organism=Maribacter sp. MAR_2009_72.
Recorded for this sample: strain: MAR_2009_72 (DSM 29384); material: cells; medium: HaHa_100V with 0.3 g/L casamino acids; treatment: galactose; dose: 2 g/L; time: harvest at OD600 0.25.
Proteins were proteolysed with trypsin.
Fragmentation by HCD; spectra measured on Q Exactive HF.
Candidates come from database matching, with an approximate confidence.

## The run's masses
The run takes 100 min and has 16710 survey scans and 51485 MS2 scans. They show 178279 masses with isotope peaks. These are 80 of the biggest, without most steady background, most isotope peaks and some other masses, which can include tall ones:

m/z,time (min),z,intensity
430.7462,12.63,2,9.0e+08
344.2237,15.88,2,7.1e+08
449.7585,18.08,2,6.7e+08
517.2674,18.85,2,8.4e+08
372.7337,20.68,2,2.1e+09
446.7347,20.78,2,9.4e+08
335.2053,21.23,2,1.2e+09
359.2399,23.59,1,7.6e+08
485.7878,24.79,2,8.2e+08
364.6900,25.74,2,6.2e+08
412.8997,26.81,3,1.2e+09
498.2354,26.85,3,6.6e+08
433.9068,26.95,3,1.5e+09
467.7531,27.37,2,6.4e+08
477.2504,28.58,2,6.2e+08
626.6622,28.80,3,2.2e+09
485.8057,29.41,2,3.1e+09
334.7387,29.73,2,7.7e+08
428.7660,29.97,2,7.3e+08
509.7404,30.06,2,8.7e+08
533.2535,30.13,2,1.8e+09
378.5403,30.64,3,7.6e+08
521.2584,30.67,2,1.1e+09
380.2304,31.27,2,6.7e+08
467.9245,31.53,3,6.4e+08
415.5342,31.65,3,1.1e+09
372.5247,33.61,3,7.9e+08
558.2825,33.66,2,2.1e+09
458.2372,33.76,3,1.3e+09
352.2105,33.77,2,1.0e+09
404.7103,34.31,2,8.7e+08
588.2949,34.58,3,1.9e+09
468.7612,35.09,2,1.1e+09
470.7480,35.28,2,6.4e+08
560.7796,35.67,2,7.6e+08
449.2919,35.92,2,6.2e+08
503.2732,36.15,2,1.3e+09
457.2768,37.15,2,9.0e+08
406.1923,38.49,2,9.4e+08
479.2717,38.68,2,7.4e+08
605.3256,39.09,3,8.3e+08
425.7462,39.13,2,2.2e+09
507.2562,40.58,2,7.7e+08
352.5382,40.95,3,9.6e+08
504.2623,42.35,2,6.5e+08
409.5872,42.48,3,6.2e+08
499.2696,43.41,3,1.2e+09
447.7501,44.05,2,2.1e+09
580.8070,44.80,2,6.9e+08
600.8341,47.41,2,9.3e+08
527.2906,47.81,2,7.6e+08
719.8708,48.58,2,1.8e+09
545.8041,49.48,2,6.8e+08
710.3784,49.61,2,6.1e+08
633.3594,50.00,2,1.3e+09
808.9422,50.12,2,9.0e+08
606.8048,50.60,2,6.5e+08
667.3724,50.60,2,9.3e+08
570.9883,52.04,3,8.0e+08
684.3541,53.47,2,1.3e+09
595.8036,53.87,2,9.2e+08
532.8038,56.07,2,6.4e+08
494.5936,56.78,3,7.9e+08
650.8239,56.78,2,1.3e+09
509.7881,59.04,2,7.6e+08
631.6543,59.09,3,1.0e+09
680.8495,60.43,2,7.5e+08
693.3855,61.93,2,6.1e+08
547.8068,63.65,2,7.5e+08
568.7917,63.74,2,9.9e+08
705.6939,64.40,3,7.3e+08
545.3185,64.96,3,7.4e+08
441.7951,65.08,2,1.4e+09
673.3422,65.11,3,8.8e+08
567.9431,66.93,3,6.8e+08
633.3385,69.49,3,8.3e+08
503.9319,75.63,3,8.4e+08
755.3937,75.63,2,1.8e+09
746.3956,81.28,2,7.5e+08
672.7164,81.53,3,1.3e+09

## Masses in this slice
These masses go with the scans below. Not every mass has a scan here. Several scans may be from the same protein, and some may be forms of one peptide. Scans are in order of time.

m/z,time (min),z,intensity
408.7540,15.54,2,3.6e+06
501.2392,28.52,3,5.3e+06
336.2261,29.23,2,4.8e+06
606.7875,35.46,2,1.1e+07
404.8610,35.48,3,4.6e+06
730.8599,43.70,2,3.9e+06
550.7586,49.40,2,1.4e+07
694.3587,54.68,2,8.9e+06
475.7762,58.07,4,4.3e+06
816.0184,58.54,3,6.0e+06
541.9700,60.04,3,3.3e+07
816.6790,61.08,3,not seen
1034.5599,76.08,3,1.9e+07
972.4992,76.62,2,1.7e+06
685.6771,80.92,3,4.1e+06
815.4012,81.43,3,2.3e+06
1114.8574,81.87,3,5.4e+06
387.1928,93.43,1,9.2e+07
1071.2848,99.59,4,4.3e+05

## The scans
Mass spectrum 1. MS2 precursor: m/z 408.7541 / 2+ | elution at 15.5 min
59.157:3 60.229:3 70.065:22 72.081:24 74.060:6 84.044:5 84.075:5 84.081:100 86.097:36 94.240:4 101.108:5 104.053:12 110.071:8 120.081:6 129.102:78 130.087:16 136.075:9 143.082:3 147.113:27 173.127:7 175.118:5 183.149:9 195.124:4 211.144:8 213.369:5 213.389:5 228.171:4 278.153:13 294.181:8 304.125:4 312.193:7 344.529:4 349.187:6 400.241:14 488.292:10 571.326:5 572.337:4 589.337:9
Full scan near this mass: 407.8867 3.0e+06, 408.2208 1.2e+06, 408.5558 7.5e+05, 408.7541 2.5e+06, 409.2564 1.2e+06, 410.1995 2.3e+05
Marked peaks: 70.065 P immonium | 72.081 V immonium | 74.060 T immonium | 84.081 K-NH3 immonium | 86.097 L/I immonium | 101.108 a1 | 104.053 M immonium | 129.102 y1-H2O | 130.087 y1-NH3 | 147.113 y1 | 211.144 b2-NH3 | 228.171 b2 | 278.153 y2 | 312.193 b3-NH3 | 400.241 precursor-NH3²⁺ | 488.292 y4 | 571.326 y5-H2O | 589.337 y5
Putative IDs: {"KVTPLMK": "70%"}

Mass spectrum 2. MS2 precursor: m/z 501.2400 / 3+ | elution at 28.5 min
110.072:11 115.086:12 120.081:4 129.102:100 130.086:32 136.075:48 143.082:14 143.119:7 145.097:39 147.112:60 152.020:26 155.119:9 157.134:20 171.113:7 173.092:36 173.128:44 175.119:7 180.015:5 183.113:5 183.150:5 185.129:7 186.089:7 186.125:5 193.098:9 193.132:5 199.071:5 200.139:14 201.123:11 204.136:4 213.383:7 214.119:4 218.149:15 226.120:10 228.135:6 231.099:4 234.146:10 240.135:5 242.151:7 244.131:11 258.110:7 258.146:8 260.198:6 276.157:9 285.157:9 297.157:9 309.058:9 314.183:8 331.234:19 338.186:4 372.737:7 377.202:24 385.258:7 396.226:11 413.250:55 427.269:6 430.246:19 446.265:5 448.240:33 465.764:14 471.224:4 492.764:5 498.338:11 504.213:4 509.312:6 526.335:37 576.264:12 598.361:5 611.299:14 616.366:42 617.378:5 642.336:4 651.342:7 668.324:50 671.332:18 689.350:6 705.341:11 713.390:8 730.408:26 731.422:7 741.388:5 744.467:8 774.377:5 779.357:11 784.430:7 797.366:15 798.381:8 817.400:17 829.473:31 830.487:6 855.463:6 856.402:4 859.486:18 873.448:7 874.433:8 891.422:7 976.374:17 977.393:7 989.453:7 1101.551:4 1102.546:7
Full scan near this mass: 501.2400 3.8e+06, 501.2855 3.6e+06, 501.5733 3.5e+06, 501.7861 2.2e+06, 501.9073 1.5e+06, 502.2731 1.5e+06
Marked peaks: no assignments
Putative IDs: unassigned

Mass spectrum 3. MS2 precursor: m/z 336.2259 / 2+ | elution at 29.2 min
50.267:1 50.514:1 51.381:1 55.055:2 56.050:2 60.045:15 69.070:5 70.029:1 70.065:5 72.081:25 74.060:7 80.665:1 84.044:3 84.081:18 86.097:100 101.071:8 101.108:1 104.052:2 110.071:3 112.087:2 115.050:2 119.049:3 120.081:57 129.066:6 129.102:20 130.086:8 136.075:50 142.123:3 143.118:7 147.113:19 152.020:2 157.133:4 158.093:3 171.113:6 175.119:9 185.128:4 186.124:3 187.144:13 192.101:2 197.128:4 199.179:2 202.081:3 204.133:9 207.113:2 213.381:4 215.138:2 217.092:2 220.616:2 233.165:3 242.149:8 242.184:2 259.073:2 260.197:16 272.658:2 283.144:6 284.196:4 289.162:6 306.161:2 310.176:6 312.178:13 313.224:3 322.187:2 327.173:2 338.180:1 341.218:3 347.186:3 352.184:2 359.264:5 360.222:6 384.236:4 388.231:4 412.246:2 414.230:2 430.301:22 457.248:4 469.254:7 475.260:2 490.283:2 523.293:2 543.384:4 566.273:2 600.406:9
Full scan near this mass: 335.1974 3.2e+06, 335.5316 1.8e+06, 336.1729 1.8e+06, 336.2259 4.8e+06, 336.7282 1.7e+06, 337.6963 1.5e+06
Marked peaks: 72.081 V immonium | 84.081 K-NH3 immonium | 86.097 L/I immonium | 101.071 a2 | 101.108 K immonium | 129.066 b2 | 129.102 y1-H2O | 130.086 y1-NH3 | 147.113 y1 | 242.149 b3 | 242.184 y2-H2O | 260.197 y2 | 284.196 IAV internal | 341.218 GIAV internal | 359.264 y3 | 430.301 y4 | 543.384 y5 | 600.406 y6
Putative IDs: {"AGIAVLK": "95%"}

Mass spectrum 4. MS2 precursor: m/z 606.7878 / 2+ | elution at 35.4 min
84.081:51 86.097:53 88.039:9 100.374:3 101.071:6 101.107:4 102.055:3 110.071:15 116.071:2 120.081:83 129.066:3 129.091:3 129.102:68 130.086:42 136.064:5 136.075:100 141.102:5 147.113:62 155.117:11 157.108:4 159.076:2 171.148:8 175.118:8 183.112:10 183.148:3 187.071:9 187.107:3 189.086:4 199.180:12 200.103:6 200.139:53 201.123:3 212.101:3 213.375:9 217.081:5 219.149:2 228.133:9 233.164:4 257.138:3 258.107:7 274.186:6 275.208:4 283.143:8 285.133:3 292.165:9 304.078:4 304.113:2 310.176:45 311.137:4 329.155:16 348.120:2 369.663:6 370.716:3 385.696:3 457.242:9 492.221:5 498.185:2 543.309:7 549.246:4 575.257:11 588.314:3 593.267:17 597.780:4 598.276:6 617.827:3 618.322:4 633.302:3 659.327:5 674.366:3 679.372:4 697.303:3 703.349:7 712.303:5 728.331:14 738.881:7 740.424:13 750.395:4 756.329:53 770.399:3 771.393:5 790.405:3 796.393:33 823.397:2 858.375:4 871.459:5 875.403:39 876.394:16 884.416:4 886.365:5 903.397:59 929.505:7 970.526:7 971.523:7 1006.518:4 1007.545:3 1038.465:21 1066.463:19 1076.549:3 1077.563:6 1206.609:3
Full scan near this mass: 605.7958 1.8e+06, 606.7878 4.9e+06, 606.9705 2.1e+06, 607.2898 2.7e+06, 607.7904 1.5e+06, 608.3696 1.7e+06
Marked peaks: 84.081 K-NH3 immonium | 88.039 D immonium | 101.107 K immonium | 120.081 F immonium | 129.102 y1-H2O | 130.086 y1-NH3 | 136.075 Y immonium | 147.113 y1 | 283.143 YF-CO internal | 292.165 y2-H2O | 310.176 y2 | 311.137 YF internal | 329.155 b3 | 369.663 b6-H2O²⁺ | 457.242 y3 | 492.221 b4 | 575.257 b5-H2O | 593.267 b5 | 597.780 precursor-H2O²⁺ | 598.276 precursor-NH3²⁺ | 703.349 y5-H2O | 728.331 a6 | 756.329 b6 | 875.403 a7 | 884.416 y6 | 886.365 b7-NH3 | 903.397 b7 | 1038.465 y8-H2O | 1066.463 b8
Putative IDs: {"RGDYTYFYK": "99%"}

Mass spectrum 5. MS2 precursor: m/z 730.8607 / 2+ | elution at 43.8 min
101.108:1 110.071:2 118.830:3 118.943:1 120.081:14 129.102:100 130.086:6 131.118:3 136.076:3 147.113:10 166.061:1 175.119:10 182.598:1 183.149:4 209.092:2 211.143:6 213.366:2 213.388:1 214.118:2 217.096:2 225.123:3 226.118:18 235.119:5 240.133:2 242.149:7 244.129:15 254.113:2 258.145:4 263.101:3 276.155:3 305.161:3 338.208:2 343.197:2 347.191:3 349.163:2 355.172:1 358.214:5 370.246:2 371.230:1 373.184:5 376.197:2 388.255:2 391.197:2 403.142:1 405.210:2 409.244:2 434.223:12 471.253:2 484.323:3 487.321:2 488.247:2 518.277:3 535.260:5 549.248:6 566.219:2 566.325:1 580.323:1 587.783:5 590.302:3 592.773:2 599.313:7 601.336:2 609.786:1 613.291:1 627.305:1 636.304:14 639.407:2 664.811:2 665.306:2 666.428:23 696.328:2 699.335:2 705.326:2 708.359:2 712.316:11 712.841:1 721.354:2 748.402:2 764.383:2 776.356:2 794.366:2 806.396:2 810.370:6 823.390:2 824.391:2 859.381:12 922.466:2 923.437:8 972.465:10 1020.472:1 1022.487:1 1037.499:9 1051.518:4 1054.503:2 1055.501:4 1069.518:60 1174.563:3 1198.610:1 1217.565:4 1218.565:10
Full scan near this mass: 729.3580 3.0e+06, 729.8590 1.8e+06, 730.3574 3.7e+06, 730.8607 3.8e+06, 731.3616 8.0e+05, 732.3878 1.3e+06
Marked peaks: 101.108 K immonium | 120.081 F immonium | 129.102 y1-H2O | 130.086 y1-NH3 | 136.076 Y immonium | 147.113 y1 | 258.145 y2-H2O | 263.101 b2 | 276.155 y2 | 347.191 y3 | 358.214 PLF internal | 373.184 b3-H2O | 391.197 b3 | 403.142 DSAE internal | 434.223 y4 | 488.247 b4 | 535.260 y9²⁺ | 549.248 y5 | 590.302 y10-H2O²⁺ | 599.313 y10²⁺ | 601.336 b5 | 636.304 PLFYD internal | 712.316 y6 | 721.354 precursor-H2O²⁺ | 748.402 b6 | 859.381 y7 | 972.465 y8 | 1051.518 y9-H2O | 1069.518 y9
Putative IDs: {"FDKPLFYDSAEK as its M+1 isotope": "99%"}

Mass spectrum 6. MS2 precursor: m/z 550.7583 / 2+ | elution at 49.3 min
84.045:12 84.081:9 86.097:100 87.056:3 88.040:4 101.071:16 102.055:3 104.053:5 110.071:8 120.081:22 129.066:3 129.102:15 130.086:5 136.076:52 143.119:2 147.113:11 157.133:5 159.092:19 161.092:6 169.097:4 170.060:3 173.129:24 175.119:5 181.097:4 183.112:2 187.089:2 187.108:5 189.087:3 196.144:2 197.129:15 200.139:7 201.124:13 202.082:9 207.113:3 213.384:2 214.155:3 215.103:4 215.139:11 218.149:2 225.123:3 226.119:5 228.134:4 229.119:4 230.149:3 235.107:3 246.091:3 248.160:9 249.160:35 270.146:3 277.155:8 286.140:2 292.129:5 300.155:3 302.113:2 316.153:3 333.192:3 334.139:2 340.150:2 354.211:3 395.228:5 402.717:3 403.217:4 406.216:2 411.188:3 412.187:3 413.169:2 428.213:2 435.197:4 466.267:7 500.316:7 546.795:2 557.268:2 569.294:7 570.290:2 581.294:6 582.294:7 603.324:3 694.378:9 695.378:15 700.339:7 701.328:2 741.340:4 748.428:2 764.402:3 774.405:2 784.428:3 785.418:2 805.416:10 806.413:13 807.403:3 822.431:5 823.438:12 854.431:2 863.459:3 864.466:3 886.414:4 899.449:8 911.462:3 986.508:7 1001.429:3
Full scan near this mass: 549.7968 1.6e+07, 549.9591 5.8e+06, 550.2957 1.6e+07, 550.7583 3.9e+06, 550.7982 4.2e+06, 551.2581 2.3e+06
Marked peaks: 84.081 K-NH3 immonium | 88.040 D immonium | 104.053 M immonium | 129.102 y1-H2O | 130.086 y1-NH3 | 136.076 Y immonium | 147.113 y1 | 159.092 W immonium | 187.108 a2 | 200.139 y2-H2O | 201.124 y2-NH3 | 215.103 b2 | 218.149 y2 | 435.197 y7-NH3²⁺ | 569.294 y5 | 700.339 y6 | 886.414 y7
Putative IDs: {"VDWMTSYAK": "99%"}

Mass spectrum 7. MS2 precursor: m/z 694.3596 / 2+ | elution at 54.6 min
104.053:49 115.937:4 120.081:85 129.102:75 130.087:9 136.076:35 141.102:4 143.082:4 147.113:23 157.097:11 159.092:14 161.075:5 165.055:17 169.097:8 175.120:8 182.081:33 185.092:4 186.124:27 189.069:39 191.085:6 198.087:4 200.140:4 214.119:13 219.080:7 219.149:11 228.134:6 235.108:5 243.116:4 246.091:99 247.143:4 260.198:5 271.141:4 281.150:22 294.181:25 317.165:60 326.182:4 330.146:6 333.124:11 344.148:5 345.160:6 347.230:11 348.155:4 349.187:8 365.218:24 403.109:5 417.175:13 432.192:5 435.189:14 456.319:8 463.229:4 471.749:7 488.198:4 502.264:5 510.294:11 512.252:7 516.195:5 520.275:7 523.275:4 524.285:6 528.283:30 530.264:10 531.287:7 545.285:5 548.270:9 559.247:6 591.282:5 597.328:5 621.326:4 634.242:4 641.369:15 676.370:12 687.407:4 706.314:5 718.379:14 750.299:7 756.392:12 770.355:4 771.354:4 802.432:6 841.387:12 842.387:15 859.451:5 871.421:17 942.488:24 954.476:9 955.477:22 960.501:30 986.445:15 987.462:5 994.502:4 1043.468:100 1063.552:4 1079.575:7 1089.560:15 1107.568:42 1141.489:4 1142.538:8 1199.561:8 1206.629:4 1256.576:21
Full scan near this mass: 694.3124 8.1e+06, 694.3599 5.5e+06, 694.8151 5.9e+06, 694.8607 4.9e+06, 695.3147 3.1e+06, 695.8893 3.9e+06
Marked peaks: 120.081 F immonium | 136.076 Y immonium | 182.081 y1 | 281.150 y2 | 456.319 b4 | 471.749 b10-H2O²⁺ | 545.285 b11-H2O²⁺ | 687.407 b7 | 802.432 b8 | 859.451 b9 | 942.488 b10-H2O | 960.501 b10 | 1079.575 a11 | 1089.560 b11-H2O | 1107.568 b11 | 1206.629 b12
Putative IDs: {"KLTISGSN[+0.9840]GTFVY": "99%"}

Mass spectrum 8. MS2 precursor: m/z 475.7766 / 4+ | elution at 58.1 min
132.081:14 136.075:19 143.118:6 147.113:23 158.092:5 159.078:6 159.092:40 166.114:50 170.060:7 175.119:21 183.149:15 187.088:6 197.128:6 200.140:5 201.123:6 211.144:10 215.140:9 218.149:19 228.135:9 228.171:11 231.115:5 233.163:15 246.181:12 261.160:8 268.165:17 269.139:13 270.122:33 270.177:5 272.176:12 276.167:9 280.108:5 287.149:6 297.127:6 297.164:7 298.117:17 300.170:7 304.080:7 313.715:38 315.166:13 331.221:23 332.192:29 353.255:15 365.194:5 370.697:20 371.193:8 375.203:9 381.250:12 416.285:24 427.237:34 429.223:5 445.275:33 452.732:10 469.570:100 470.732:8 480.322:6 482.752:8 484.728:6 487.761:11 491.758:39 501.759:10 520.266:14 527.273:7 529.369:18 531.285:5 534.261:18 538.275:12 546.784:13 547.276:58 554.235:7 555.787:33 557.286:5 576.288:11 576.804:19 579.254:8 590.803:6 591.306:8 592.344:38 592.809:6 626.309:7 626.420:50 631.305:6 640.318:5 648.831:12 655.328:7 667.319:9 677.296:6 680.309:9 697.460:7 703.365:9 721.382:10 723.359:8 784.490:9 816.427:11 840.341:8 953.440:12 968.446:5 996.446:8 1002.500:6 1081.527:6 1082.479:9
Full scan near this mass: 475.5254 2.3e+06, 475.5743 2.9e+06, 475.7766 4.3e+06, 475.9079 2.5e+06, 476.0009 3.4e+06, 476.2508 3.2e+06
Marked peaks: 147.113 y1 | 159.092 W immonium | 228.171 y2-H2O | 246.181 y2 | 313.715 y6²⁺ | 416.285 y4 | 501.759 b8²⁺ | 529.369 y5 | 592.809 b10-H2O²⁺ | 626.420 y6 | 697.460 y7 | 784.490 y8 | 816.427 b7 | 1002.500 b8
Putative IDs: {"MKKDEAIWLSAPLGIVK as its M+1 isotope": "99%"}

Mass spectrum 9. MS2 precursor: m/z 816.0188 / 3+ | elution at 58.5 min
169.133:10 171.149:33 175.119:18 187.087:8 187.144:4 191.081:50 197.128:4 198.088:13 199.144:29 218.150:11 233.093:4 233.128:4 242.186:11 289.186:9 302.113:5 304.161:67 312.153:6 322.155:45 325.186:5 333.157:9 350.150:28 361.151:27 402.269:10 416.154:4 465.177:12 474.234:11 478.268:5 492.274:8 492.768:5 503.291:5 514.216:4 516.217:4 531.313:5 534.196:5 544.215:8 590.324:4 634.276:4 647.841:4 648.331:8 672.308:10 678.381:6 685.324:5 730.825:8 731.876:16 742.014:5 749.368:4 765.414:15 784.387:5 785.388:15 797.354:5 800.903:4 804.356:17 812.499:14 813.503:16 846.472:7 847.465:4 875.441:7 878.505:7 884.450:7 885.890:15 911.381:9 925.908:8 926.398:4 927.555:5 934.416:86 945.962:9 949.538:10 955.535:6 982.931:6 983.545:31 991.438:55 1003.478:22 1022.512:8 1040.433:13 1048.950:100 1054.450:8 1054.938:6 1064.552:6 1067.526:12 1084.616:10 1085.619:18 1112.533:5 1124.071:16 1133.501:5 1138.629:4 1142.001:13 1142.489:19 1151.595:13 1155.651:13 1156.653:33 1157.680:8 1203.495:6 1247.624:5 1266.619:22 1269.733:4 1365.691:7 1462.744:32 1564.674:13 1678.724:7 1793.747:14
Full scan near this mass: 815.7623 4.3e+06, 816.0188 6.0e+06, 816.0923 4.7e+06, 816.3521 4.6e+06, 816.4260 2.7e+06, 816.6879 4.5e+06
Marked peaks: 175.119 y1 | 304.161 y2 | 322.155 a2 | 350.150 b2 | 416.154 WDN internal | 465.177 b3 | 634.276 y5 | 730.825 y11²⁺ | 804.356 y12²⁺ | 885.890 y13²⁺ | 911.381 y7 | 925.908 y14-NH3²⁺ | 934.416 y14²⁺ | 982.931 y15-NH3²⁺ | 991.438 y15²⁺ | 1040.433 y8 | 1048.950 y16²⁺ | 1142.001 y17²⁺ | 1203.495 y9
Putative IDs: {"YWDNPYFTRYENYNTDER": "99%"}

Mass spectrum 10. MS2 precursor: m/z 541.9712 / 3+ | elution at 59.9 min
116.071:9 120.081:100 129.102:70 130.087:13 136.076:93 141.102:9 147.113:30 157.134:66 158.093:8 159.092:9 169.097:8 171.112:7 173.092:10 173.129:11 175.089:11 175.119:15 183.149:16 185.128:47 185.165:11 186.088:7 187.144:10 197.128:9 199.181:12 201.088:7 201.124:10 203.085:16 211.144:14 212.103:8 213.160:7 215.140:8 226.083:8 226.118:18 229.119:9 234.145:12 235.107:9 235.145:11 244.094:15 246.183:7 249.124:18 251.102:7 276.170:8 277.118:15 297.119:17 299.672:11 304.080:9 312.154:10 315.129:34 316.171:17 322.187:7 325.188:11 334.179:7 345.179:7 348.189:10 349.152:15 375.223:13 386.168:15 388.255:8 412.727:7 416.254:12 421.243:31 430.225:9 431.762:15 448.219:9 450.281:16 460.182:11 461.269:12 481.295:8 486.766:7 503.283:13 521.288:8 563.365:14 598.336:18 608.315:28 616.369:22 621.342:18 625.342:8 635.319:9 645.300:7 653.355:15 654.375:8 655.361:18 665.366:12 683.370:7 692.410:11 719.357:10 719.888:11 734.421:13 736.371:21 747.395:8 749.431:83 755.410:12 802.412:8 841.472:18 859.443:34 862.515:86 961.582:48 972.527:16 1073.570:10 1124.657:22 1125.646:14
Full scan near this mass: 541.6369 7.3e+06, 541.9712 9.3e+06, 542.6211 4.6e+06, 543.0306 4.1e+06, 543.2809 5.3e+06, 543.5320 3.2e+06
Marked peaks: 120.081 F immonium | 129.102 y1-H2O | 130.087 y1-NH3 | 136.076 Y immonium | 147.113 y1 | 157.134 a2 | 158.093 NA-CO internal | 171.112 LG internal | 173.092 AE-CO internal | 185.128 b2 | 185.165 VL-CO internal | 186.088 NA internal | 201.088 AE internal | 213.160 VL internal | 226.083 EN-H2O internal | 235.107 AY internal | 244.094 EN internal | 297.119 AEN-H2O internal | 315.129 AEN internal | 334.179 AYV internal | 349.152 NAY internal | 375.223 y6²⁺ | 386.168 AENA internal | 431.762 y7²⁺ | 448.219 NAYV internal | 450.281 y3 | 481.295 y8²⁺ | 563.365 y4 | 655.361 y11²⁺ | 692.410 y5 | 719.888 y12²⁺ | 749.431 y6 | 755.410 y13²⁺ | 862.515 y7 | 961.582 y8 | 1124.657 y9
Putative IDs: {"LAENAYVLGEIFRK as its M+1 isotope": "99%"}

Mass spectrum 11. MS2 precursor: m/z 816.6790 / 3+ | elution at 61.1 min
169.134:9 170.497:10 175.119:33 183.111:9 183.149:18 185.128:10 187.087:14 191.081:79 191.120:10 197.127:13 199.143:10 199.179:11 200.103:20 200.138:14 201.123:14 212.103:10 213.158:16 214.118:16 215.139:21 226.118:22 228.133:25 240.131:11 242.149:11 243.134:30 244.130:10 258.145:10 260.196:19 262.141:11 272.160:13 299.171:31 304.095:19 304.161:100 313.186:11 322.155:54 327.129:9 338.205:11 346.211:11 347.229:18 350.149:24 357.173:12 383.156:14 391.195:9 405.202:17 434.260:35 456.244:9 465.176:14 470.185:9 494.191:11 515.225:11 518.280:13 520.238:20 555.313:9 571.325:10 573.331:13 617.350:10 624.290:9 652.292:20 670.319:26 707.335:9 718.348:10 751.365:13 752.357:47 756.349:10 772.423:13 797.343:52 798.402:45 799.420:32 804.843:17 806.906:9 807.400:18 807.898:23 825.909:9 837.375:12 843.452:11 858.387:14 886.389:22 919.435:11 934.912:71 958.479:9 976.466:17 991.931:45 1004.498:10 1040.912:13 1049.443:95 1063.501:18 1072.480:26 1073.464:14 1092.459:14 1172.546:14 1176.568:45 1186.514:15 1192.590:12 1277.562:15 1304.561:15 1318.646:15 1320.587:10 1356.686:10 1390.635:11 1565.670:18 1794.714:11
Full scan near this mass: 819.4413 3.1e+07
Marked peaks: 175.119 y1 | 304.161 y2 | 322.155 a2 | 327.129 DNP internal | 350.149 b2 | 465.176 b3 | 494.191 N[+0.9840]YNT internal | 520.238 y4 | 797.343 y6 | 804.843 y12²⁺ | 886.389 y13²⁺ | 934.912 y14²⁺ | 991.931 y15²⁺ | 1049.443 y16²⁺
Putative IDs: {"YWDNPYFTRYEN[+0.9840]YNTDER as its M+1 isotope": "60%"}

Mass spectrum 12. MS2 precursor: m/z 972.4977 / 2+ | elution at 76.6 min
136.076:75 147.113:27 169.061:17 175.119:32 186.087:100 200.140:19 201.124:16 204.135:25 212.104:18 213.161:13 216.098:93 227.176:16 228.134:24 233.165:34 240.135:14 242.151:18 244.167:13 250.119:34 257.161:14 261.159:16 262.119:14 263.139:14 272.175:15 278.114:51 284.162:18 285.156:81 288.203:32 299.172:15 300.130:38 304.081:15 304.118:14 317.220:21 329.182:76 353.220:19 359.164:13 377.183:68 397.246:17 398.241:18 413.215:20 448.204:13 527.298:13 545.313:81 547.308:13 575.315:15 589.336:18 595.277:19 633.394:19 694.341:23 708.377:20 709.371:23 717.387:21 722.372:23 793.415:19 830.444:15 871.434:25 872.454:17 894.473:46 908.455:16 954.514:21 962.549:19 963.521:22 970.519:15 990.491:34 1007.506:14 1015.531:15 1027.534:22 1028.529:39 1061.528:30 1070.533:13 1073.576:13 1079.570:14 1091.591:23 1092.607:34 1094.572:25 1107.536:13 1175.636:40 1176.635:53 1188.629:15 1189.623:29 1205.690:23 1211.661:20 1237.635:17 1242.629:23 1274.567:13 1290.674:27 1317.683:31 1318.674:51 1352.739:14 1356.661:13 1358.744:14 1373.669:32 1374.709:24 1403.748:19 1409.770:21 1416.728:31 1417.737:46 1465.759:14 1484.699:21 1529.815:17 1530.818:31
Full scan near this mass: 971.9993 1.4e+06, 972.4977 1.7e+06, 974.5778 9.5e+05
Marked peaks: 136.076 Y immonium | 147.113 y1 | 204.135 y2 | 216.098 b2 | 317.220 y3 | 329.182 b3 | 545.313 y5 | 708.377 y6 | 871.434 y7 | 970.519 y8 | 1027.534 y9 | 1028.529 y9 iso1
Putative IDs: {"TNLLQMDVGVYYPMLGK as its M+2 isotope": "98%"}

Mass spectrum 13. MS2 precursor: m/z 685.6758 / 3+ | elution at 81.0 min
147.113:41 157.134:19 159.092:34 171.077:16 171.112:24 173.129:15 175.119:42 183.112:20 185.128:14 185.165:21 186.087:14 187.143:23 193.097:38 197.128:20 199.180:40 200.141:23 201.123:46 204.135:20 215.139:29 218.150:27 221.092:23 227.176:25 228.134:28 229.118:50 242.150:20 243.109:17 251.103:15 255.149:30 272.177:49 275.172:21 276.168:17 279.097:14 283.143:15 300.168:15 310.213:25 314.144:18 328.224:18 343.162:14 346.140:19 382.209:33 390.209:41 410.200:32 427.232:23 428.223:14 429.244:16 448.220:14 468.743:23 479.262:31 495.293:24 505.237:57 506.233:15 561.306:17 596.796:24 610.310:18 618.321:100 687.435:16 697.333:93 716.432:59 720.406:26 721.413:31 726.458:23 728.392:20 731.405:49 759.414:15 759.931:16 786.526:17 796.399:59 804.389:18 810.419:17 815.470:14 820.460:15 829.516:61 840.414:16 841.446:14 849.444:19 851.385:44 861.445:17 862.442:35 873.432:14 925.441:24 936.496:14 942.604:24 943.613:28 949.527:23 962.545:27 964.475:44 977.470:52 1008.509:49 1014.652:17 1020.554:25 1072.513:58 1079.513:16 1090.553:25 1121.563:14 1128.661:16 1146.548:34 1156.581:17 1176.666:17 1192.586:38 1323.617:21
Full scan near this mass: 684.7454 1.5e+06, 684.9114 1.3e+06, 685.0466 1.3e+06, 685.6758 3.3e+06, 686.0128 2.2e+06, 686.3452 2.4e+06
Marked peaks: 147.113 y1 | 193.097 a2 | 204.135 y2 | 221.092 b2 | 275.172 y3 | 448.220 b4 | 479.262 y5 | 561.306 b5 | 610.310 y6 | 697.333 y7 | 796.399 y8 | 804.389 b7 | 861.445 y16²⁺ | 1146.548 b10
Putative IDs: {"YGLNIQDLNDLVSMGFAGK": "99%"}
Probably mixed in: LDEIDHQILDMLIDNTR, charge 3, m/z 685.35; its peaks: 175.119 y1 | 229.118 b2 | 276.168 y2 | 390.209 y3 | 505.237 y4 | 618.321 y5 | 731.405 y6 | 851.385 b7 | 862.442 y7 | 964.475 b8 | 977.470 y8 | 1090.553 y9 | 1192.586 b10

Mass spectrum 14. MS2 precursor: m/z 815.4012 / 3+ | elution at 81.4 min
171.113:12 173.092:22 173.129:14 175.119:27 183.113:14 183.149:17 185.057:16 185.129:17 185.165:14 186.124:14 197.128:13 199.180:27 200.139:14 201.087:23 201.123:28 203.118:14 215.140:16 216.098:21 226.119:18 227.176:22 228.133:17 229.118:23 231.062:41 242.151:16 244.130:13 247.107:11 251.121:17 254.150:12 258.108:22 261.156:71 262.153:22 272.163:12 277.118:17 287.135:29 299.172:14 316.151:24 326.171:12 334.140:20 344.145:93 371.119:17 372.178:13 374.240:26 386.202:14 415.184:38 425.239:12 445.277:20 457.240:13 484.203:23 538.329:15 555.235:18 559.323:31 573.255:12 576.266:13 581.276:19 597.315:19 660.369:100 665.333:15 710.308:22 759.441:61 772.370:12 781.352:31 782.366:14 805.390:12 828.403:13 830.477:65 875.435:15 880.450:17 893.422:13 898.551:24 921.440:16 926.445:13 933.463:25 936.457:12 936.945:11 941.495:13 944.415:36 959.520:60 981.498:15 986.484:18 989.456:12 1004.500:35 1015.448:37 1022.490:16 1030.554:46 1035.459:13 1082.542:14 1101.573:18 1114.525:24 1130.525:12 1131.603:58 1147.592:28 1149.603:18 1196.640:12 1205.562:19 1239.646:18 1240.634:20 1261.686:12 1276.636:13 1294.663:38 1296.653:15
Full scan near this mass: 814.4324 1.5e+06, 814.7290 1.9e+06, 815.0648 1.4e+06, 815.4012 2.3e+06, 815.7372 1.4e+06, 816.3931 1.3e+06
Marked peaks: 216.098 SAG internal | 231.062 b2 | 244.130 y2-NH3 | 254.150 LAS-H2O internal | 261.156 y2 | 272.163 LAS internal | 287.135 TNA internal | 299.172 NAI internal | 316.151 a3 | 334.140 GFE internal | 344.145 b3 | 372.178 EEL internal | 374.240 y3 | 386.202 AVTN internal | 415.184 b4 | 445.277 y4 | 484.203 b5-H2O | 555.235 b6-H2O | 559.323 y5 | 573.255 b6 | 660.369 y6 | 759.441 y7 | 830.477 y8 | 941.495 y9-H2O | 959.520 y9 | 1030.554 y10 | 1131.603 y11 | 1294.663 y12
Putative IDs: {"DDLASAGFEELYTAEAVTNAINK as its M+2 isotope": "99%"}

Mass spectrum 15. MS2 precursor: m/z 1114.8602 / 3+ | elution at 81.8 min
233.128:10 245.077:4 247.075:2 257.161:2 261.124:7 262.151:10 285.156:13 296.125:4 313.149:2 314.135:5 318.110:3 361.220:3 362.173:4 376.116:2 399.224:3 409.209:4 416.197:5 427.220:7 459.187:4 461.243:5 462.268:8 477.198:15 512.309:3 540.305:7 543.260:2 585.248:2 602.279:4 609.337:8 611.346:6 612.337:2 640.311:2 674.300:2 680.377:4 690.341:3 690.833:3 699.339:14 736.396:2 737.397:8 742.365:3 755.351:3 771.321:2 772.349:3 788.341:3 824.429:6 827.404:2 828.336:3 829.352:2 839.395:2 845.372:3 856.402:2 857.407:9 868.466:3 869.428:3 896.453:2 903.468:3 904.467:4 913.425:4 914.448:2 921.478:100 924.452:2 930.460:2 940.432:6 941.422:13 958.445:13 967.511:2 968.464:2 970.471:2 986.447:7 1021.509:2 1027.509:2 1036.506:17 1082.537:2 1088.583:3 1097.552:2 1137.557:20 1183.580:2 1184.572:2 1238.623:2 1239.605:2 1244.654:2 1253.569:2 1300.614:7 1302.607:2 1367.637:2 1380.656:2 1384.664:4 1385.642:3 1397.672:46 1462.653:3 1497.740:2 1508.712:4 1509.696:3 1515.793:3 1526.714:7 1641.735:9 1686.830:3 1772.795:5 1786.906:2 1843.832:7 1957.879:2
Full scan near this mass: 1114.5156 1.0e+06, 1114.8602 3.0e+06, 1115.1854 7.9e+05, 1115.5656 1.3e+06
Marked peaks: 233.128 PY-CO internal | 245.077 DE internal | 247.075 MD internal | 257.161 a3 | 261.124 PY internal | 262.151 y2 | 285.156 b3 | 296.125 PES-H2O internal | 313.149 PSGA internal | 314.135 PES internal | 318.110 AMD internal | 361.220 y3 | 362.173 PYT internal | 376.116 MDE internal | 416.197 b4 | 427.220 LPES internal | 461.243 y9²⁺ | 462.268 y4 | 477.198 PYTD internal | 540.305 PESLI internal | 585.248 b5-NH3 | 602.279 b5 | 609.337 y5 | 611.346 PESLIA internal | 680.377 y6 | 690.341 y13-H2O²⁺ | 690.833 y13-NH3²⁺ | 699.339 y13²⁺ | 737.397 y7 | 755.351 y14-NH3²⁺ | 771.321 b7-NH3 | 788.341 b7 | 824.429 y8 | 828.336 b8-NH3 | 903.468 y9-H2O | 904.467 y9-H2O iso1 | 921.478 y9 | 940.432 b9-H2O | 941.422 b9-NH3 | 958.445 b9 | 1036.506 y10 | 1137.557 y11 | 1239.605 y23-H2O²⁺ | 1253.569 b12-H2O | 1300.614 y12 | 1367.637 b13-NH3 | 1380.656 y13-NH3 | 1384.664 b13 | 1397.672 y13 | 1497.740 b14 | 1508.712 y14-H2O | 1509.696 y14-NH3 | 1526.714 y14 | 1641.735 y15 | 1772.795 y16 | 1843.832 y17
Putative IDs: {"GNLMWDAGLPESLIAMDEPYTDPSGAFTVSR as its M+2 isotope": "99%"}

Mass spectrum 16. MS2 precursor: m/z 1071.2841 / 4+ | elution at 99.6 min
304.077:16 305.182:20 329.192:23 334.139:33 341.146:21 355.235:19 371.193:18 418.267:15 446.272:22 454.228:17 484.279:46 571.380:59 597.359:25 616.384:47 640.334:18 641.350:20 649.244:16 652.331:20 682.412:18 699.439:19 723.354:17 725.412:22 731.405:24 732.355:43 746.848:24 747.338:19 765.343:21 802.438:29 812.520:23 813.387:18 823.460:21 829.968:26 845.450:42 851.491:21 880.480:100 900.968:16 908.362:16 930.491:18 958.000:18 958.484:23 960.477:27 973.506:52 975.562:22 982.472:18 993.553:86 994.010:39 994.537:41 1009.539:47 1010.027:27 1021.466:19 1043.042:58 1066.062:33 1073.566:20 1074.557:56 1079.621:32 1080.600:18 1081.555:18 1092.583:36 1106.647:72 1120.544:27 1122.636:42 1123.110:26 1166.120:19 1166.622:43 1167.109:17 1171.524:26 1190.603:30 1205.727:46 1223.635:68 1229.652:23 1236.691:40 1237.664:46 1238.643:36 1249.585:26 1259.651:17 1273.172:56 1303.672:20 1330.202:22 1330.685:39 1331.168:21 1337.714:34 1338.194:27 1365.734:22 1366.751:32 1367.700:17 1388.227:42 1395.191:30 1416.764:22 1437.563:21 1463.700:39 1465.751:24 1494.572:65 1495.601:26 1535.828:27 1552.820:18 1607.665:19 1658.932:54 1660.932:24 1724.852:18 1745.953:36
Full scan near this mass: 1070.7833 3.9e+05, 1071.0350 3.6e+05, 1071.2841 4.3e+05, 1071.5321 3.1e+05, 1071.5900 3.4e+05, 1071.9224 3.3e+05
Marked peaks: no assignments
Putative IDs: unassigned

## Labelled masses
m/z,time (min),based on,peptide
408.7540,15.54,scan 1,KVTPLMK (uncertain)
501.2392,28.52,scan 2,no label
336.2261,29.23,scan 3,AGIAVLK
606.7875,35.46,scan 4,RGDYTYFYK
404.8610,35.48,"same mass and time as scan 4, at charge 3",RGDYTYFYK
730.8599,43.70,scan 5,FDKPLFYDSAEK as its M+1 isotope
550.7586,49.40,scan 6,VDWMTSYAK
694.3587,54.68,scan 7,KLTISGSN[+0.9840]GTFVY
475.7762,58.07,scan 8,MKKDEAIWLSAPLGIVK as its M+1 isotope
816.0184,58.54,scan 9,YWDNPYFTRYENYNTDER
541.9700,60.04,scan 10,LAENAYVLGEIFRK as its M+1 isotope
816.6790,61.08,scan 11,YWDNPYFTRYEN[+0.9840]YNTDER as its M+1 isotope (uncertain)
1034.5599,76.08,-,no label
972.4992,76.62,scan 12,TNLLQMDVGVYYPMLGK as its M+2 isotope
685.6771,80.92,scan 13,YGLNIQDLNDLVSMGFAGK
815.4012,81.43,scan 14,DDLASAGFEELYTAEAVTNAINK as its M+2 isotope
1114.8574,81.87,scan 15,GNLMWDAGLPESLIAMDEPYTDPSGAFTVSR as its M+2 isotope
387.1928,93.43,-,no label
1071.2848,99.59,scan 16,no label